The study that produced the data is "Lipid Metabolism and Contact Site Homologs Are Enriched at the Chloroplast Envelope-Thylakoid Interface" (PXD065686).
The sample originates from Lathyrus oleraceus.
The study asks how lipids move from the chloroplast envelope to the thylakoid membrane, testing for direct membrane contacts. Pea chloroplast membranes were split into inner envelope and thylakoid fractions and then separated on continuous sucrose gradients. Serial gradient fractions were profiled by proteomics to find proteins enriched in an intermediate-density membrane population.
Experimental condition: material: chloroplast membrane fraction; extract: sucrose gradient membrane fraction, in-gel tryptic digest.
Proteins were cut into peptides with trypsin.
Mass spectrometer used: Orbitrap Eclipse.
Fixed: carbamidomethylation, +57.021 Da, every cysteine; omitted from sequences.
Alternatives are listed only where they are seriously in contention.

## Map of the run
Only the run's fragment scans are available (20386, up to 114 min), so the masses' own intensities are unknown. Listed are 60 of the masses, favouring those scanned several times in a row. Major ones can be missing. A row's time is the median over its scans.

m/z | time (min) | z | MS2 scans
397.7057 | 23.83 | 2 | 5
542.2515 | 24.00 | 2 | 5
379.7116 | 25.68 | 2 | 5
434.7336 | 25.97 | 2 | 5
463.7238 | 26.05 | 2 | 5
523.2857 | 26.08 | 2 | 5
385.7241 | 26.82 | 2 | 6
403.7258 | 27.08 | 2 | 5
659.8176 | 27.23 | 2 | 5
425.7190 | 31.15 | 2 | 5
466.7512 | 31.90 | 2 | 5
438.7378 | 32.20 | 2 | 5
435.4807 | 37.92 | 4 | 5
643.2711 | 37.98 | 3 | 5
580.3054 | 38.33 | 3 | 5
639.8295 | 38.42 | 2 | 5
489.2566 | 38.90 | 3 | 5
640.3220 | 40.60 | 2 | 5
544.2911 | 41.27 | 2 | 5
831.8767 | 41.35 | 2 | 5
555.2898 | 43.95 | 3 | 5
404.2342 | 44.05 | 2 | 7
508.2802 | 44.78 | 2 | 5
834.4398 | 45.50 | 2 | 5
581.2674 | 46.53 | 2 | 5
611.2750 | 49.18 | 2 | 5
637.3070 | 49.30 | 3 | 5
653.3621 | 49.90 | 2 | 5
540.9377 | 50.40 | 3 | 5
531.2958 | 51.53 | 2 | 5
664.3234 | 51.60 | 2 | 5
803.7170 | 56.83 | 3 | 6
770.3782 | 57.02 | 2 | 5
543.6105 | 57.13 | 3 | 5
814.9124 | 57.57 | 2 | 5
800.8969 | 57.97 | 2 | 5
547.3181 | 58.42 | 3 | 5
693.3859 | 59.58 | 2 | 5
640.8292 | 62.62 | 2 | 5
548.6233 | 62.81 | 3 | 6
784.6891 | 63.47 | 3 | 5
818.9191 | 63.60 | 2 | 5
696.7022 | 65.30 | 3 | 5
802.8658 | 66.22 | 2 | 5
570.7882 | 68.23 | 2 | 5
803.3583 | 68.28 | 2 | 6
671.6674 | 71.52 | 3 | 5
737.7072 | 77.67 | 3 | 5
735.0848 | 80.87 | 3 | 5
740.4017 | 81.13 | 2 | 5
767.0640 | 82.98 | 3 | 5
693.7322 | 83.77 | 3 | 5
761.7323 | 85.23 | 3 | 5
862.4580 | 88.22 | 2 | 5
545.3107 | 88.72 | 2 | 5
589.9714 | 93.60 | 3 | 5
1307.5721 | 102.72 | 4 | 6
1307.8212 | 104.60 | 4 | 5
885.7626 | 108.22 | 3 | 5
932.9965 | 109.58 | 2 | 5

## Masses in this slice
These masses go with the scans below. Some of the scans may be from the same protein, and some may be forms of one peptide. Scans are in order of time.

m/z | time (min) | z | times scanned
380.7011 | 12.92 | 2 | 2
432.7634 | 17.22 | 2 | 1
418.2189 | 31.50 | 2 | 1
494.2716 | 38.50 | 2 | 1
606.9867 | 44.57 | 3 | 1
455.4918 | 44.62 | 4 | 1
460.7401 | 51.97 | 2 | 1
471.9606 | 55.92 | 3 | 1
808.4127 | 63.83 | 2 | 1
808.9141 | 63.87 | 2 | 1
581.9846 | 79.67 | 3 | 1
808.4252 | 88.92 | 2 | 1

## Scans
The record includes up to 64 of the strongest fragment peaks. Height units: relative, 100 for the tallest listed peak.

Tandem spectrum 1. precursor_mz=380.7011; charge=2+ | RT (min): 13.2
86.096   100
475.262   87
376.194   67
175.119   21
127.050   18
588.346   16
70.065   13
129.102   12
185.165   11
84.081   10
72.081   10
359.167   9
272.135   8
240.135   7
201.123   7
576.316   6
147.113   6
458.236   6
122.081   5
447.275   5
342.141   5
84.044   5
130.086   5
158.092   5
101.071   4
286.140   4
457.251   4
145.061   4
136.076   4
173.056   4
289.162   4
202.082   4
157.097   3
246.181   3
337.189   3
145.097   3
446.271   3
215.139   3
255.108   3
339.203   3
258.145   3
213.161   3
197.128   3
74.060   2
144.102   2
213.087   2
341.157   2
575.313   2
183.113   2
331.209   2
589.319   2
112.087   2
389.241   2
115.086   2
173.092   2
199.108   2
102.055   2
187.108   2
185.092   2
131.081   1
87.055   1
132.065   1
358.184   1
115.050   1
Putative peptide: GDIVSNR
Certainty: 0.85
From: Mg-protoporphyrin IX chelatase (ChlI, G9FRT5)
Peaks accounted for: L/I immonium = 86.10, y4 = 475.26, y3 = 376.19, y1 = 175.12, y5 = 588.35, int. IV-CO = 185.17, V immonium = 72.08, y3-NH3 = 359.17, y2-NH3 = 272.14, y4-NH3 = 458.24, y1-NH3 = 158.09, b3 = 286.14, y4-H2O = 457.25, a2 = 145.06, b2 = 173.06, y2 = 289.16, int. SN = 202.08, a3 = 258.15, int. IV = 213.16, R-NH3 immonium = 112.09, int. VS = 187.11, N immonium = 87.06, y3-H2O = 358.18

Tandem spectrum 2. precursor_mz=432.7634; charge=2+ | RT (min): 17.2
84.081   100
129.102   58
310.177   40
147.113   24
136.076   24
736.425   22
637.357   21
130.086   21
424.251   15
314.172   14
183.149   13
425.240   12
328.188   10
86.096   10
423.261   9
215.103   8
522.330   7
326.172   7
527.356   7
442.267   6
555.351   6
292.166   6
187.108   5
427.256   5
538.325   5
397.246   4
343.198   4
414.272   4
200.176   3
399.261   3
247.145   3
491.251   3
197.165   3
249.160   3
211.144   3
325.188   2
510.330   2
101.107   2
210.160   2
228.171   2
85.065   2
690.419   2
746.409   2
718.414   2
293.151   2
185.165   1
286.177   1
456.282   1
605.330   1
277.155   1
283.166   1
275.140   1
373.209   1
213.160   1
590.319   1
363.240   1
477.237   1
Putative peptide: KVDVIYK
Certainty: 0.99
From: Ribosome-recycling factor, chloroplastic (KIW84_061683, A0A9D4W348)
Peaks accounted for: K-NH3 immonium = 84.08, y1-H2O = 129.10, y2 = 310.18, y1 = 147.11, Y immonium = 136.08, y6 = 736.43, y5 = 637.36, y1-NH3 = 130.09, precursor-NH3++ = 424.25, int. VDV = 314.17, b4-NH3 = 425.24, int. DVI = 328.19, L/I immonium = 86.10, y3 = 423.26, int. VD = 215.10, y4 = 522.33, b3-NH3 = 326.17, a5 = 527.36, b4 = 442.27, b5 = 555.35, y2-H2O = 292.17, int. VD-CO = 187.11, int. VDVI = 427.26, b5-NH3 = 538.33, b3 = 343.20, a4 = 414.27, a2 = 200.18, int. DVIY = 491.25, int. IY-CO = 249.16, b2-NH3 = 211.14, b3-H2O = 325.19, a1 = 101.11, b2-H2O = 210.16, b2 = 228.17, a6 = 690.42, b6 = 718.41, y2-NH3 = 293.15, int. VI-CO = 185.17, int. IY = 277.16, int. VI = 213.16

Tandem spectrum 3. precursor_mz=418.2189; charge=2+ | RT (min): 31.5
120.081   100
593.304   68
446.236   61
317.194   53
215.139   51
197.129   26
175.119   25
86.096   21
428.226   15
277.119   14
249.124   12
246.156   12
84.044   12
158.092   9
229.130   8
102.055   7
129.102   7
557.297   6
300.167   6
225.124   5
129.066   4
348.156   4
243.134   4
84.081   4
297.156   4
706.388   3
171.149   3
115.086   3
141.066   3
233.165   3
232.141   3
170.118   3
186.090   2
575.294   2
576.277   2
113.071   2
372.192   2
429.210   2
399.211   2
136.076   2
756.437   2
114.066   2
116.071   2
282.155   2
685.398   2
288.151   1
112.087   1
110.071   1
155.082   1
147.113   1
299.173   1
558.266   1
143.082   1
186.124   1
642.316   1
Putative peptide: ELFEAAR
Certainty: 0.99
From: NAD(P)-binding domain-containing protein (KIW84_022209, A0A9D4YBX7)
Peaks accounted for: F immonium = 120.08, y5 = 593.30, y4 = 446.24, y3 = 317.19, a2 = 215.14, y1 = 175.12, L/I immonium = 86.10, y4-H2O = 428.23, int. FE = 277.12, int. FE-CO = 249.12, y2 = 246.16, E-H2O immonium = 84.04, y1-NH3 = 158.09, y2-NH3 = 229.13, a1 = 102.06, y3-NH3 = 300.17, b2-H2O = 225.12, int. FEA = 348.16, b2 = 243.13, y5++ = 297.16, y6 = 706.39, int. AA-CO = 115.09, y5-H2O = 575.29, y5-NH3 = 576.28, b3-H2O = 372.19, y4-NH3 = 429.21, y5-H2O++ = 288.15, R-NH3 immonium = 112.09, int. AA = 143.08

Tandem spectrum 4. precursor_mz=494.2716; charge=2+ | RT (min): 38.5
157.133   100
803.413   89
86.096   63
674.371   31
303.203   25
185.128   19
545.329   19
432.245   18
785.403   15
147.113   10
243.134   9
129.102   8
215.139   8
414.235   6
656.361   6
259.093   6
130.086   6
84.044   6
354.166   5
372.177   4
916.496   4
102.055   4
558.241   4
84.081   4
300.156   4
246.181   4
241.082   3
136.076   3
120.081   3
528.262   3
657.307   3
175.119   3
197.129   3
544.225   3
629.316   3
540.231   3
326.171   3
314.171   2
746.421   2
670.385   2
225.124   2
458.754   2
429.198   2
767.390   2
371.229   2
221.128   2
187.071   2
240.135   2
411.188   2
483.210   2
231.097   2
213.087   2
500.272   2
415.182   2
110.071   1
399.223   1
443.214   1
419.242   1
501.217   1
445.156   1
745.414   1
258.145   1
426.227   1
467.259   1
Putative peptide: ALEEIEGVK
Certainty: 0.99
From: HMA domain-containing protein (KIW84_012045, A0A9D5BGP6)
Peaks accounted for: a2 = 157.13, y7 = 803.41, L/I immonium = 86.10, y6 = 674.37, y3 = 303.20, b2 = 185.13, y5 = 545.33, y4 = 432.25, y7-H2O = 785.40, y1 = 147.11, int. LE = 243.13, y1-H2O = 129.10, int. LE-CO = 215.14, y4-H2O = 414.24, y6-H2O = 656.36, int. EE = 259.09, y1-NH3 = 130.09, E-H2O immonium = 84.04, int. LEE-H2O = 354.17, int. LEE = 372.18, y8 = 916.50, E immonium = 102.06, K-NH3 immonium = 84.08, int. IEG = 300.16, y2 = 246.18, int. EE-H2O = 241.08, b3 = 314.17, int. LE-H2O = 225.12, y8++ = 458.75, int. EIEG = 429.20, int. EG = 187.07, int. EE-CO = 231.10, int. IEGV = 399.22, b4 = 443.21, int. EEIE = 501.22

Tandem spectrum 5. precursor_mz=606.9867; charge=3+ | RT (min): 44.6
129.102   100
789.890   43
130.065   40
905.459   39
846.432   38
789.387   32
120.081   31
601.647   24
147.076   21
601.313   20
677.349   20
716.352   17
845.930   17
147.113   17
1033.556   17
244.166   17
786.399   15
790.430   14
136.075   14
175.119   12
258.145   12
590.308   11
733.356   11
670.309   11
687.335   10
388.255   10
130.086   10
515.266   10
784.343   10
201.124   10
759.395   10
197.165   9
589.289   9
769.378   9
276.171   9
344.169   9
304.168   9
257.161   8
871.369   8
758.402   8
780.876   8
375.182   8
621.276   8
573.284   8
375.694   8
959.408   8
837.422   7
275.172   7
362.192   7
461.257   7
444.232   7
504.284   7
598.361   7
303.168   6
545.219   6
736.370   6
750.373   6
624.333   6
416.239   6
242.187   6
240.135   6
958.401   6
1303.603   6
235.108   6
Putative peptide: KLSEDNVKDLSSDLQK
Certainty: 0.99
From: Ribosome-recycling factor, chloroplastic (KIW84_061683, A0A9D4W348)
Peaks accounted for: y1-H2O = 129.10, y14++ iso1 = 789.89, y8 = 905.46, y14++ = 789.39, precursor-NH3+++ iso1 = 601.65, precursor-NH3+++ = 601.31, y6 = 677.35, b13++ = 716.35, y15++ = 845.93, y1 = 147.11, y9 = 1033.56, b7 = 786.40, y7 = 790.43, y2-NH3 = 258.15, y5 = 590.31, b6-NH3 = 670.31, b6 = 687.34, y3 = 388.26, y1-NH3 = 130.09, b9++ = 515.27, b7-NH3 = 769.38, b6++ = 344.17, y2-H2O = 257.16, a7 = 758.40, y14-NH3++ = 780.88, b5 = 573.28, y15-NH3++ = 837.42, y2 = 275.17, y8-H2O++ = 444.23, b2 = 242.19

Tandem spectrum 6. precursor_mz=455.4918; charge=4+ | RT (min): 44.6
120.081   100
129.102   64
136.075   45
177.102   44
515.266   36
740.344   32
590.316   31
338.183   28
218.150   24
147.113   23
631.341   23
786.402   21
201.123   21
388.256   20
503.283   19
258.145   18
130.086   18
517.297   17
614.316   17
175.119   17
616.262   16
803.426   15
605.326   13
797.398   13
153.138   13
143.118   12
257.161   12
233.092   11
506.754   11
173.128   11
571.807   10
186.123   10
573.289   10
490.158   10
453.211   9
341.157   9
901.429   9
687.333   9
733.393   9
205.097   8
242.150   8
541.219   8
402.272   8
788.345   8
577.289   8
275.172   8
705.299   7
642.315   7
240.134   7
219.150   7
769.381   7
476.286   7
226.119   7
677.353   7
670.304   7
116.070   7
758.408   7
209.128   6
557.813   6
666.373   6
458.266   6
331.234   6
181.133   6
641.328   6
The same neutral mass as scan 5, at another charge and at about the same time. The peaks in common include that scan's b6, b7, b9++, y1, y2, y3, y5 and y6.
Putative peptide: KLSEDNVKDLSSDLQK
Certainty: 0.99
From: Ribosome-recycling factor, chloroplastic (KIW84_061683, A0A9D4W348)
Peaks accounted for: y1-H2O = 129.10, b9++ = 515.27, y5 = 590.32, y1 = 147.11, b7 = 786.40, y3 = 388.26, y4 = 503.28, y2-NH3 = 258.15, y1-NH3 = 130.09, y2-H2O = 257.16, b9-NH3++ = 506.75, b10++ = 571.81, b5 = 573.29, b6 = 687.33, y2 = 275.17, b7-NH3 = 769.38, y6 = 677.35, b6-NH3 = 670.30, a7 = 758.41, y10-H2O++ = 557.81, b4 = 458.27

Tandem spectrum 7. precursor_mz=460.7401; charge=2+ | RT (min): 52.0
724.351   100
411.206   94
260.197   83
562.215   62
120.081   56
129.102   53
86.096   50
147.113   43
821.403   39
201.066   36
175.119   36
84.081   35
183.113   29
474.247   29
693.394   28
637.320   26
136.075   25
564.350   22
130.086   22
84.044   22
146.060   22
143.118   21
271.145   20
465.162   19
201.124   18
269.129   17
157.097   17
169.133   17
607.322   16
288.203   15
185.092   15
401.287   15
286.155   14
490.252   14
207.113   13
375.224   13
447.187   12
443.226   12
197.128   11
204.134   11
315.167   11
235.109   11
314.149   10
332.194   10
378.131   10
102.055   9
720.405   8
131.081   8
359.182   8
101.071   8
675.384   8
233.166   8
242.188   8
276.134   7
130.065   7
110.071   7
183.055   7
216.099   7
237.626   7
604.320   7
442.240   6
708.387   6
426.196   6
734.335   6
Putative peptide: VPSFDDLK
Certainty: 0.99
From: Phosphoserine aminotransferase (KIW84_043149, A0A9D5ARF4)
Peaks accounted for: y6 = 724.35, y7++ = 411.21, y2 = 260.20, int. PSFDD = 562.22, F immonium = 120.08, y1-H2O = 129.10, L/I immonium = 86.10, y1 = 147.11, y7 = 821.40, K-NH3 immonium = 84.08, y5 = 637.32, y1-NH3 = 130.09, int. SFDD = 465.16, int. PS-CO = 157.10, a2 = 169.13, int. PS = 185.09, y4 = 490.25, int. SF-CO = 207.11, y3 = 375.22, int. PSFD = 447.19, b2 = 197.13, int. SF = 235.11, int. FDD = 378.13, y2-H2O = 242.19

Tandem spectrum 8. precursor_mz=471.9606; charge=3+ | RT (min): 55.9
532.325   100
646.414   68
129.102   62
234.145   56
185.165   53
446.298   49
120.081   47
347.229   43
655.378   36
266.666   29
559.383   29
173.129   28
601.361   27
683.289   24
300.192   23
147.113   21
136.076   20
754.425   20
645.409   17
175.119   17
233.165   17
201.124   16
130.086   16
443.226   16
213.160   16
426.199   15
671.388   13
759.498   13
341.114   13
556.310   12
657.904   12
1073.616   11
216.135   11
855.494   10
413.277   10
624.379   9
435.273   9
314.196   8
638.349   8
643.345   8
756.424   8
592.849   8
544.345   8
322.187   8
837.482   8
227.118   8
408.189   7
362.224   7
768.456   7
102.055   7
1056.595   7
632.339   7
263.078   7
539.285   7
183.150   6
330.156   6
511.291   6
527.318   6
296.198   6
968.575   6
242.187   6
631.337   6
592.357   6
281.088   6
Putative peptide: VIKGEQLSIVLSK
Certainty: 0.99
From: Mg-protoporphyrin IX chelatase (ChlI, G9FRT5)
Peaks accounted for: y6 = 646.41, y1-H2O = 129.10, y2 = 234.15, a2 = 185.17, y4 = 446.30, y3 = 347.23, b6 = 655.38, y5 = 559.38, int. LS-CO = 173.13, y11++ = 601.36, int. SIV = 300.19, y1 = 147.11, int. LS = 201.12, y1-NH3 = 130.09, int. KGEQ = 443.23, b2 = 213.16, y7 = 759.50, y12++ = 657.90, y10 = 1073.62, y2-H2O = 216.14, b8 = 855.49, int. LSIV = 413.28, y8-H2O++ = 435.27, b6-NH3 = 638.35, y11-NH3++ = 592.85, b8-H2O = 837.48, b7 = 768.46, E immonium = 102.06, y10-NH3 = 1056.60, b5 = 527.32, b9 = 968.58, int. IK = 242.19, y11-H2O++ = 592.36

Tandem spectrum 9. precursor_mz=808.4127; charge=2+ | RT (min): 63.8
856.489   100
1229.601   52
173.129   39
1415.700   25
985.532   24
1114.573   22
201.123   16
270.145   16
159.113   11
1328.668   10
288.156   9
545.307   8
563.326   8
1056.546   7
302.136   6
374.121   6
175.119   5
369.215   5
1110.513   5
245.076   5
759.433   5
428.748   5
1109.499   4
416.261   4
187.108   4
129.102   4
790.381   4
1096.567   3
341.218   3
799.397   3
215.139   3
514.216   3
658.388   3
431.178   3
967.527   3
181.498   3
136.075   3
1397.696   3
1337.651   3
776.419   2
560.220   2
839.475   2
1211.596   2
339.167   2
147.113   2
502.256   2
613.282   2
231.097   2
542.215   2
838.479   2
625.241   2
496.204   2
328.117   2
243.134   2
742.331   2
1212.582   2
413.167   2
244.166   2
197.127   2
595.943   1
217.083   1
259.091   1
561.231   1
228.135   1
Putative peptide: TVSVDEEPTIEQLR
Certainty: 0.99
From: leucine--tRNA ligase (KIW84_040150, A0A9D5APC4)
Peaks accounted for: y7 = 856.49, y10 = 1229.60, a2 = 173.13, y12 = 1415.70, y8 = 985.53, y9 = 1114.57, b2 = 201.12, b3-H2O = 270.15, int. VS-CO = 159.11, y11 = 1328.67, b3 = 288.16, y4 = 545.31, int. SVD = 302.14, int. DEE = 374.12, y1 = 175.12, b4-H2O = 369.22, int. DE = 245.08, y6 = 759.43, y7++ = 428.75, y3 = 416.26, int. VS = 187.11, y9-H2O = 1096.57, int. TI = 215.14, y5 = 658.39, int. SVDE = 431.18, y8-H2O = 967.53, y12-H2O = 1397.70, y10-H2O = 1211.60, b5 = 502.26, b6-H2O = 613.28, int. EE-CO = 231.10, y7-H2O = 838.48, int. IE = 243.13, b7-H2O = 742.33, y10-NH3 = 1212.58, int. TI-H2O = 197.13, int. DE-CO = 217.08, int. EE = 259.09

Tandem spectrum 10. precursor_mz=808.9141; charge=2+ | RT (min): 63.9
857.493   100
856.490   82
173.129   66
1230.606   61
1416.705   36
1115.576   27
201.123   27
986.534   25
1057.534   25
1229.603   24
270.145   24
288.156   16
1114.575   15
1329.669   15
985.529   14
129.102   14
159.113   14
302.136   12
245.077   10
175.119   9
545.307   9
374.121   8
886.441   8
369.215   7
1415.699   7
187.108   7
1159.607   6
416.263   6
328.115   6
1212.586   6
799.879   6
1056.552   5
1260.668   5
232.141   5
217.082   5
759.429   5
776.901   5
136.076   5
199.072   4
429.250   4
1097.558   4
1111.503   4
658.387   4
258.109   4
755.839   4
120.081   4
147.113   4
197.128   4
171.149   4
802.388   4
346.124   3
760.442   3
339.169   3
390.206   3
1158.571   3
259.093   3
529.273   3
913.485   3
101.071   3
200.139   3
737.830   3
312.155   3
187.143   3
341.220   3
Putative peptide: TVSVDEEPTIEQLR picked at isotope +1
Certainty: 0.99
From: leucine--tRNA ligase (KIW84_040150, A0A9D5APC4)
Peaks accounted for: y7 iso1 = 857.49, y7 = 856.49, a2 = 173.13, y10 iso1 = 1230.61, y12 iso1 = 1416.71, y9 iso1 = 1115.58, b2 = 201.12, y8 iso1 = 986.53, y10 = 1229.60, b3-H2O = 270.15, b3 = 288.16, y9 = 1114.58, y8 = 985.53, int. SVD = 302.14, y1 = 175.12, y4 = 545.31, int. DEE = 374.12, b4-H2O = 369.22, y12 = 1415.70, y3 = 416.26, y10-NH3 = 1212.59, y6 = 759.43, y9-NH3 = 1097.56, y5 = 658.39, Q immonium = 101.07

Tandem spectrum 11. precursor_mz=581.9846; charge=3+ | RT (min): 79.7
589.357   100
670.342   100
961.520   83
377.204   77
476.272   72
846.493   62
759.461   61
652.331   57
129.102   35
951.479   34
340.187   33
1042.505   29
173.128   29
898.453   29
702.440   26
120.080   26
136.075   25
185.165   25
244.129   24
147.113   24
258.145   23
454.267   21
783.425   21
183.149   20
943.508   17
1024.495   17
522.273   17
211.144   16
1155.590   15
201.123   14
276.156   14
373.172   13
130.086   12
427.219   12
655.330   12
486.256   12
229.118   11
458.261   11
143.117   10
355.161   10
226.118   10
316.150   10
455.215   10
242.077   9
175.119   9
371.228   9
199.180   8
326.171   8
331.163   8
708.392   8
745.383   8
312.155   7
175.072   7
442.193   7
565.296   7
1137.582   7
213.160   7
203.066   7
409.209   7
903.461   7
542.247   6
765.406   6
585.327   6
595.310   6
Putative peptide: KDPLESIDSGLLVTEK
Certainty: 0.99
From: Mg-protoporphyrin IX chelatase (ChlI, G9FRT5)
Peaks accounted for: y5 = 589.36, b6 = 670.34, y9 = 961.52, y3 = 377.20, y4 = 476.27, y8 = 846.49, y7 = 759.46, b6-H2O = 652.33, y1-H2O = 129.10, int. PLE = 340.19, b10 = 1042.51, int. SI-CO = 173.13, b8 = 898.45, y6 = 702.44, int. LV-CO = 185.17, b2 = 244.13, y1 = 147.11, y2-H2O = 258.15, b4 = 454.27, b7 = 783.43, int. PL-CO = 183.15, y9-H2O = 943.51, b10-H2O = 1024.50, int. PL = 211.14, b11 = 1155.59, int. SI = 201.12, y2 = 276.16, int. IDSG = 373.17, y1-NH3 = 130.09, int. PLES = 427.22, int. PLESID = 655.33, int. ID = 229.12, y4-H2O = 458.26, b2-H2O = 226.12, int. SID = 316.15, int. DPLE = 455.22, y7-H2O++ = 371.23, int. DPL = 326.17, int. DS-CO = 175.07, b5-H2O = 565.30, b11-H2O = 1137.58, int. LV = 213.16, int. DS = 203.07

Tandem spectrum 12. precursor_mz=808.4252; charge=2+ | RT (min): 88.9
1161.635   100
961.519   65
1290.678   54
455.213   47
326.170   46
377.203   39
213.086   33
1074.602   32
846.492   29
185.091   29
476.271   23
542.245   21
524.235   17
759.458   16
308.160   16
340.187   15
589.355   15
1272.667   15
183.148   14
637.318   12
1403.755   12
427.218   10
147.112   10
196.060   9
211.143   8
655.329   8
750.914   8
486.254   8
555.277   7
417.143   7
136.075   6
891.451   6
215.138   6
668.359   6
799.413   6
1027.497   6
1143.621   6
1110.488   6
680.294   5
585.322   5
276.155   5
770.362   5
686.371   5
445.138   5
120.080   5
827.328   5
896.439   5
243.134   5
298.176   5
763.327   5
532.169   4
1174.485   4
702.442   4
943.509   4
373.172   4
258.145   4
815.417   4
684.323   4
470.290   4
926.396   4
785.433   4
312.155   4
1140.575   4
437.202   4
Relative to scan 11, this peptide measures about 128.10 Da lighter. The peaks in common include scan 11's y2, y3, y4, y5, y6, y7, y8 and y9. Moved by the same mass: that scan's b4 to 326.17 (b3 here), b6 to 542.25 (b5 here), b7 to 655.33 (b6 here), b8 to 770.36 (b7 here), b11 to 1027.50 (b10 here).
Putative peptide: DPLESIDSGLLVTEK
Certainty: 0.99
From: Mg-protoporphyrin IX chelatase (ChlI, G9FRT5)
Peaks accounted for: y11 = 1161.64, y9 = 961.52, y12 = 1290.68, b4 = 455.21, b3 = 326.17, y3 = 377.20, b2 = 213.09, y10 = 1074.60, y8 = 846.49, a2 = 185.09, y4 = 476.27, b5 = 542.25, b5-H2O = 524.24, y7 = 759.46, b3-H2O = 308.16, int. PLE = 340.19, y5 = 589.36, y12-H2O = 1272.67, int. PL-CO = 183.15, b6-H2O = 637.32, y13 = 1403.76, a4 = 427.22, y1 = 147.11, int. PL = 211.14, b6 = 655.33, y14++ = 750.91, int. LE-CO = 215.14, precursor-H2O++ = 799.41, b10 = 1027.50, y11-H2O = 1143.62, y2 = 276.16, b7 = 770.36, int. LE = 243.13, a3 = 298.18, y6 = 702.44, y9-H2O = 943.51, int. IDSG = 373.17, y2-H2O = 258.15, b11 = 1140.58, b4-H2O = 437.20

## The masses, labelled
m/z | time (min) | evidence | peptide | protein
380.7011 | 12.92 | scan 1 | GDIVSNR | ChlI
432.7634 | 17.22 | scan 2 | KVDVIYK | Ribosome-recycling factor, chloroplastic (A0A9D4W348)
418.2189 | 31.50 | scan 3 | ELFEAAR | NAD(P)-binding domain-containing protein (A0A9D4YBX7)
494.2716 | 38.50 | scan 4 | ALEEIEGVK | HMA domain-containing protein (A0A9D5BGP6)
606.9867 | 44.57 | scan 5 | KLSEDNVKDLSSDLQK | Ribosome-recycling factor, chloroplastic (A0A9D4W348)
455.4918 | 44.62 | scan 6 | KLSEDNVKDLSSDLQK | Ribosome-recycling factor, chloroplastic (A0A9D4W348)
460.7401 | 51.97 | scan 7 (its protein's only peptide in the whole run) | VPSFDDLK | Phosphoserine aminotransferase (A0A9D5ARF4) (rests on one peptide)
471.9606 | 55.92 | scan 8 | VIKGEQLSIVLSK | ChlI
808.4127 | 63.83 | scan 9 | TVSVDEEPTIEQLR | leucine--tRNA ligase (A0A9D5APC4)
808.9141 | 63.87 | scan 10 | TVSVDEEPTIEQLR picked at isotope +1 | leucine--tRNA ligase (A0A9D5APC4)
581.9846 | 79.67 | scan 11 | KDPLESIDSGLLVTEK | ChlI
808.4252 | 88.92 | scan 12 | DPLESIDSGLLVTEK | ChlI

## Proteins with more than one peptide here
- Scans 1, 8, 11 and 12: 4 peptides of Mg-protoporphyrin IX chelatase (ChlI, G9FRT5). These scans cover residues 163-175, 362-368 and 401-416 of its 422 residues.
- Scans 2, 5 and 6: 2 peptides of Ribosome-recycling factor, chloroplastic (KIW84_061683, A0A9D4W348). These scans cover residues 229-244 and 252-258 of its 267 residues.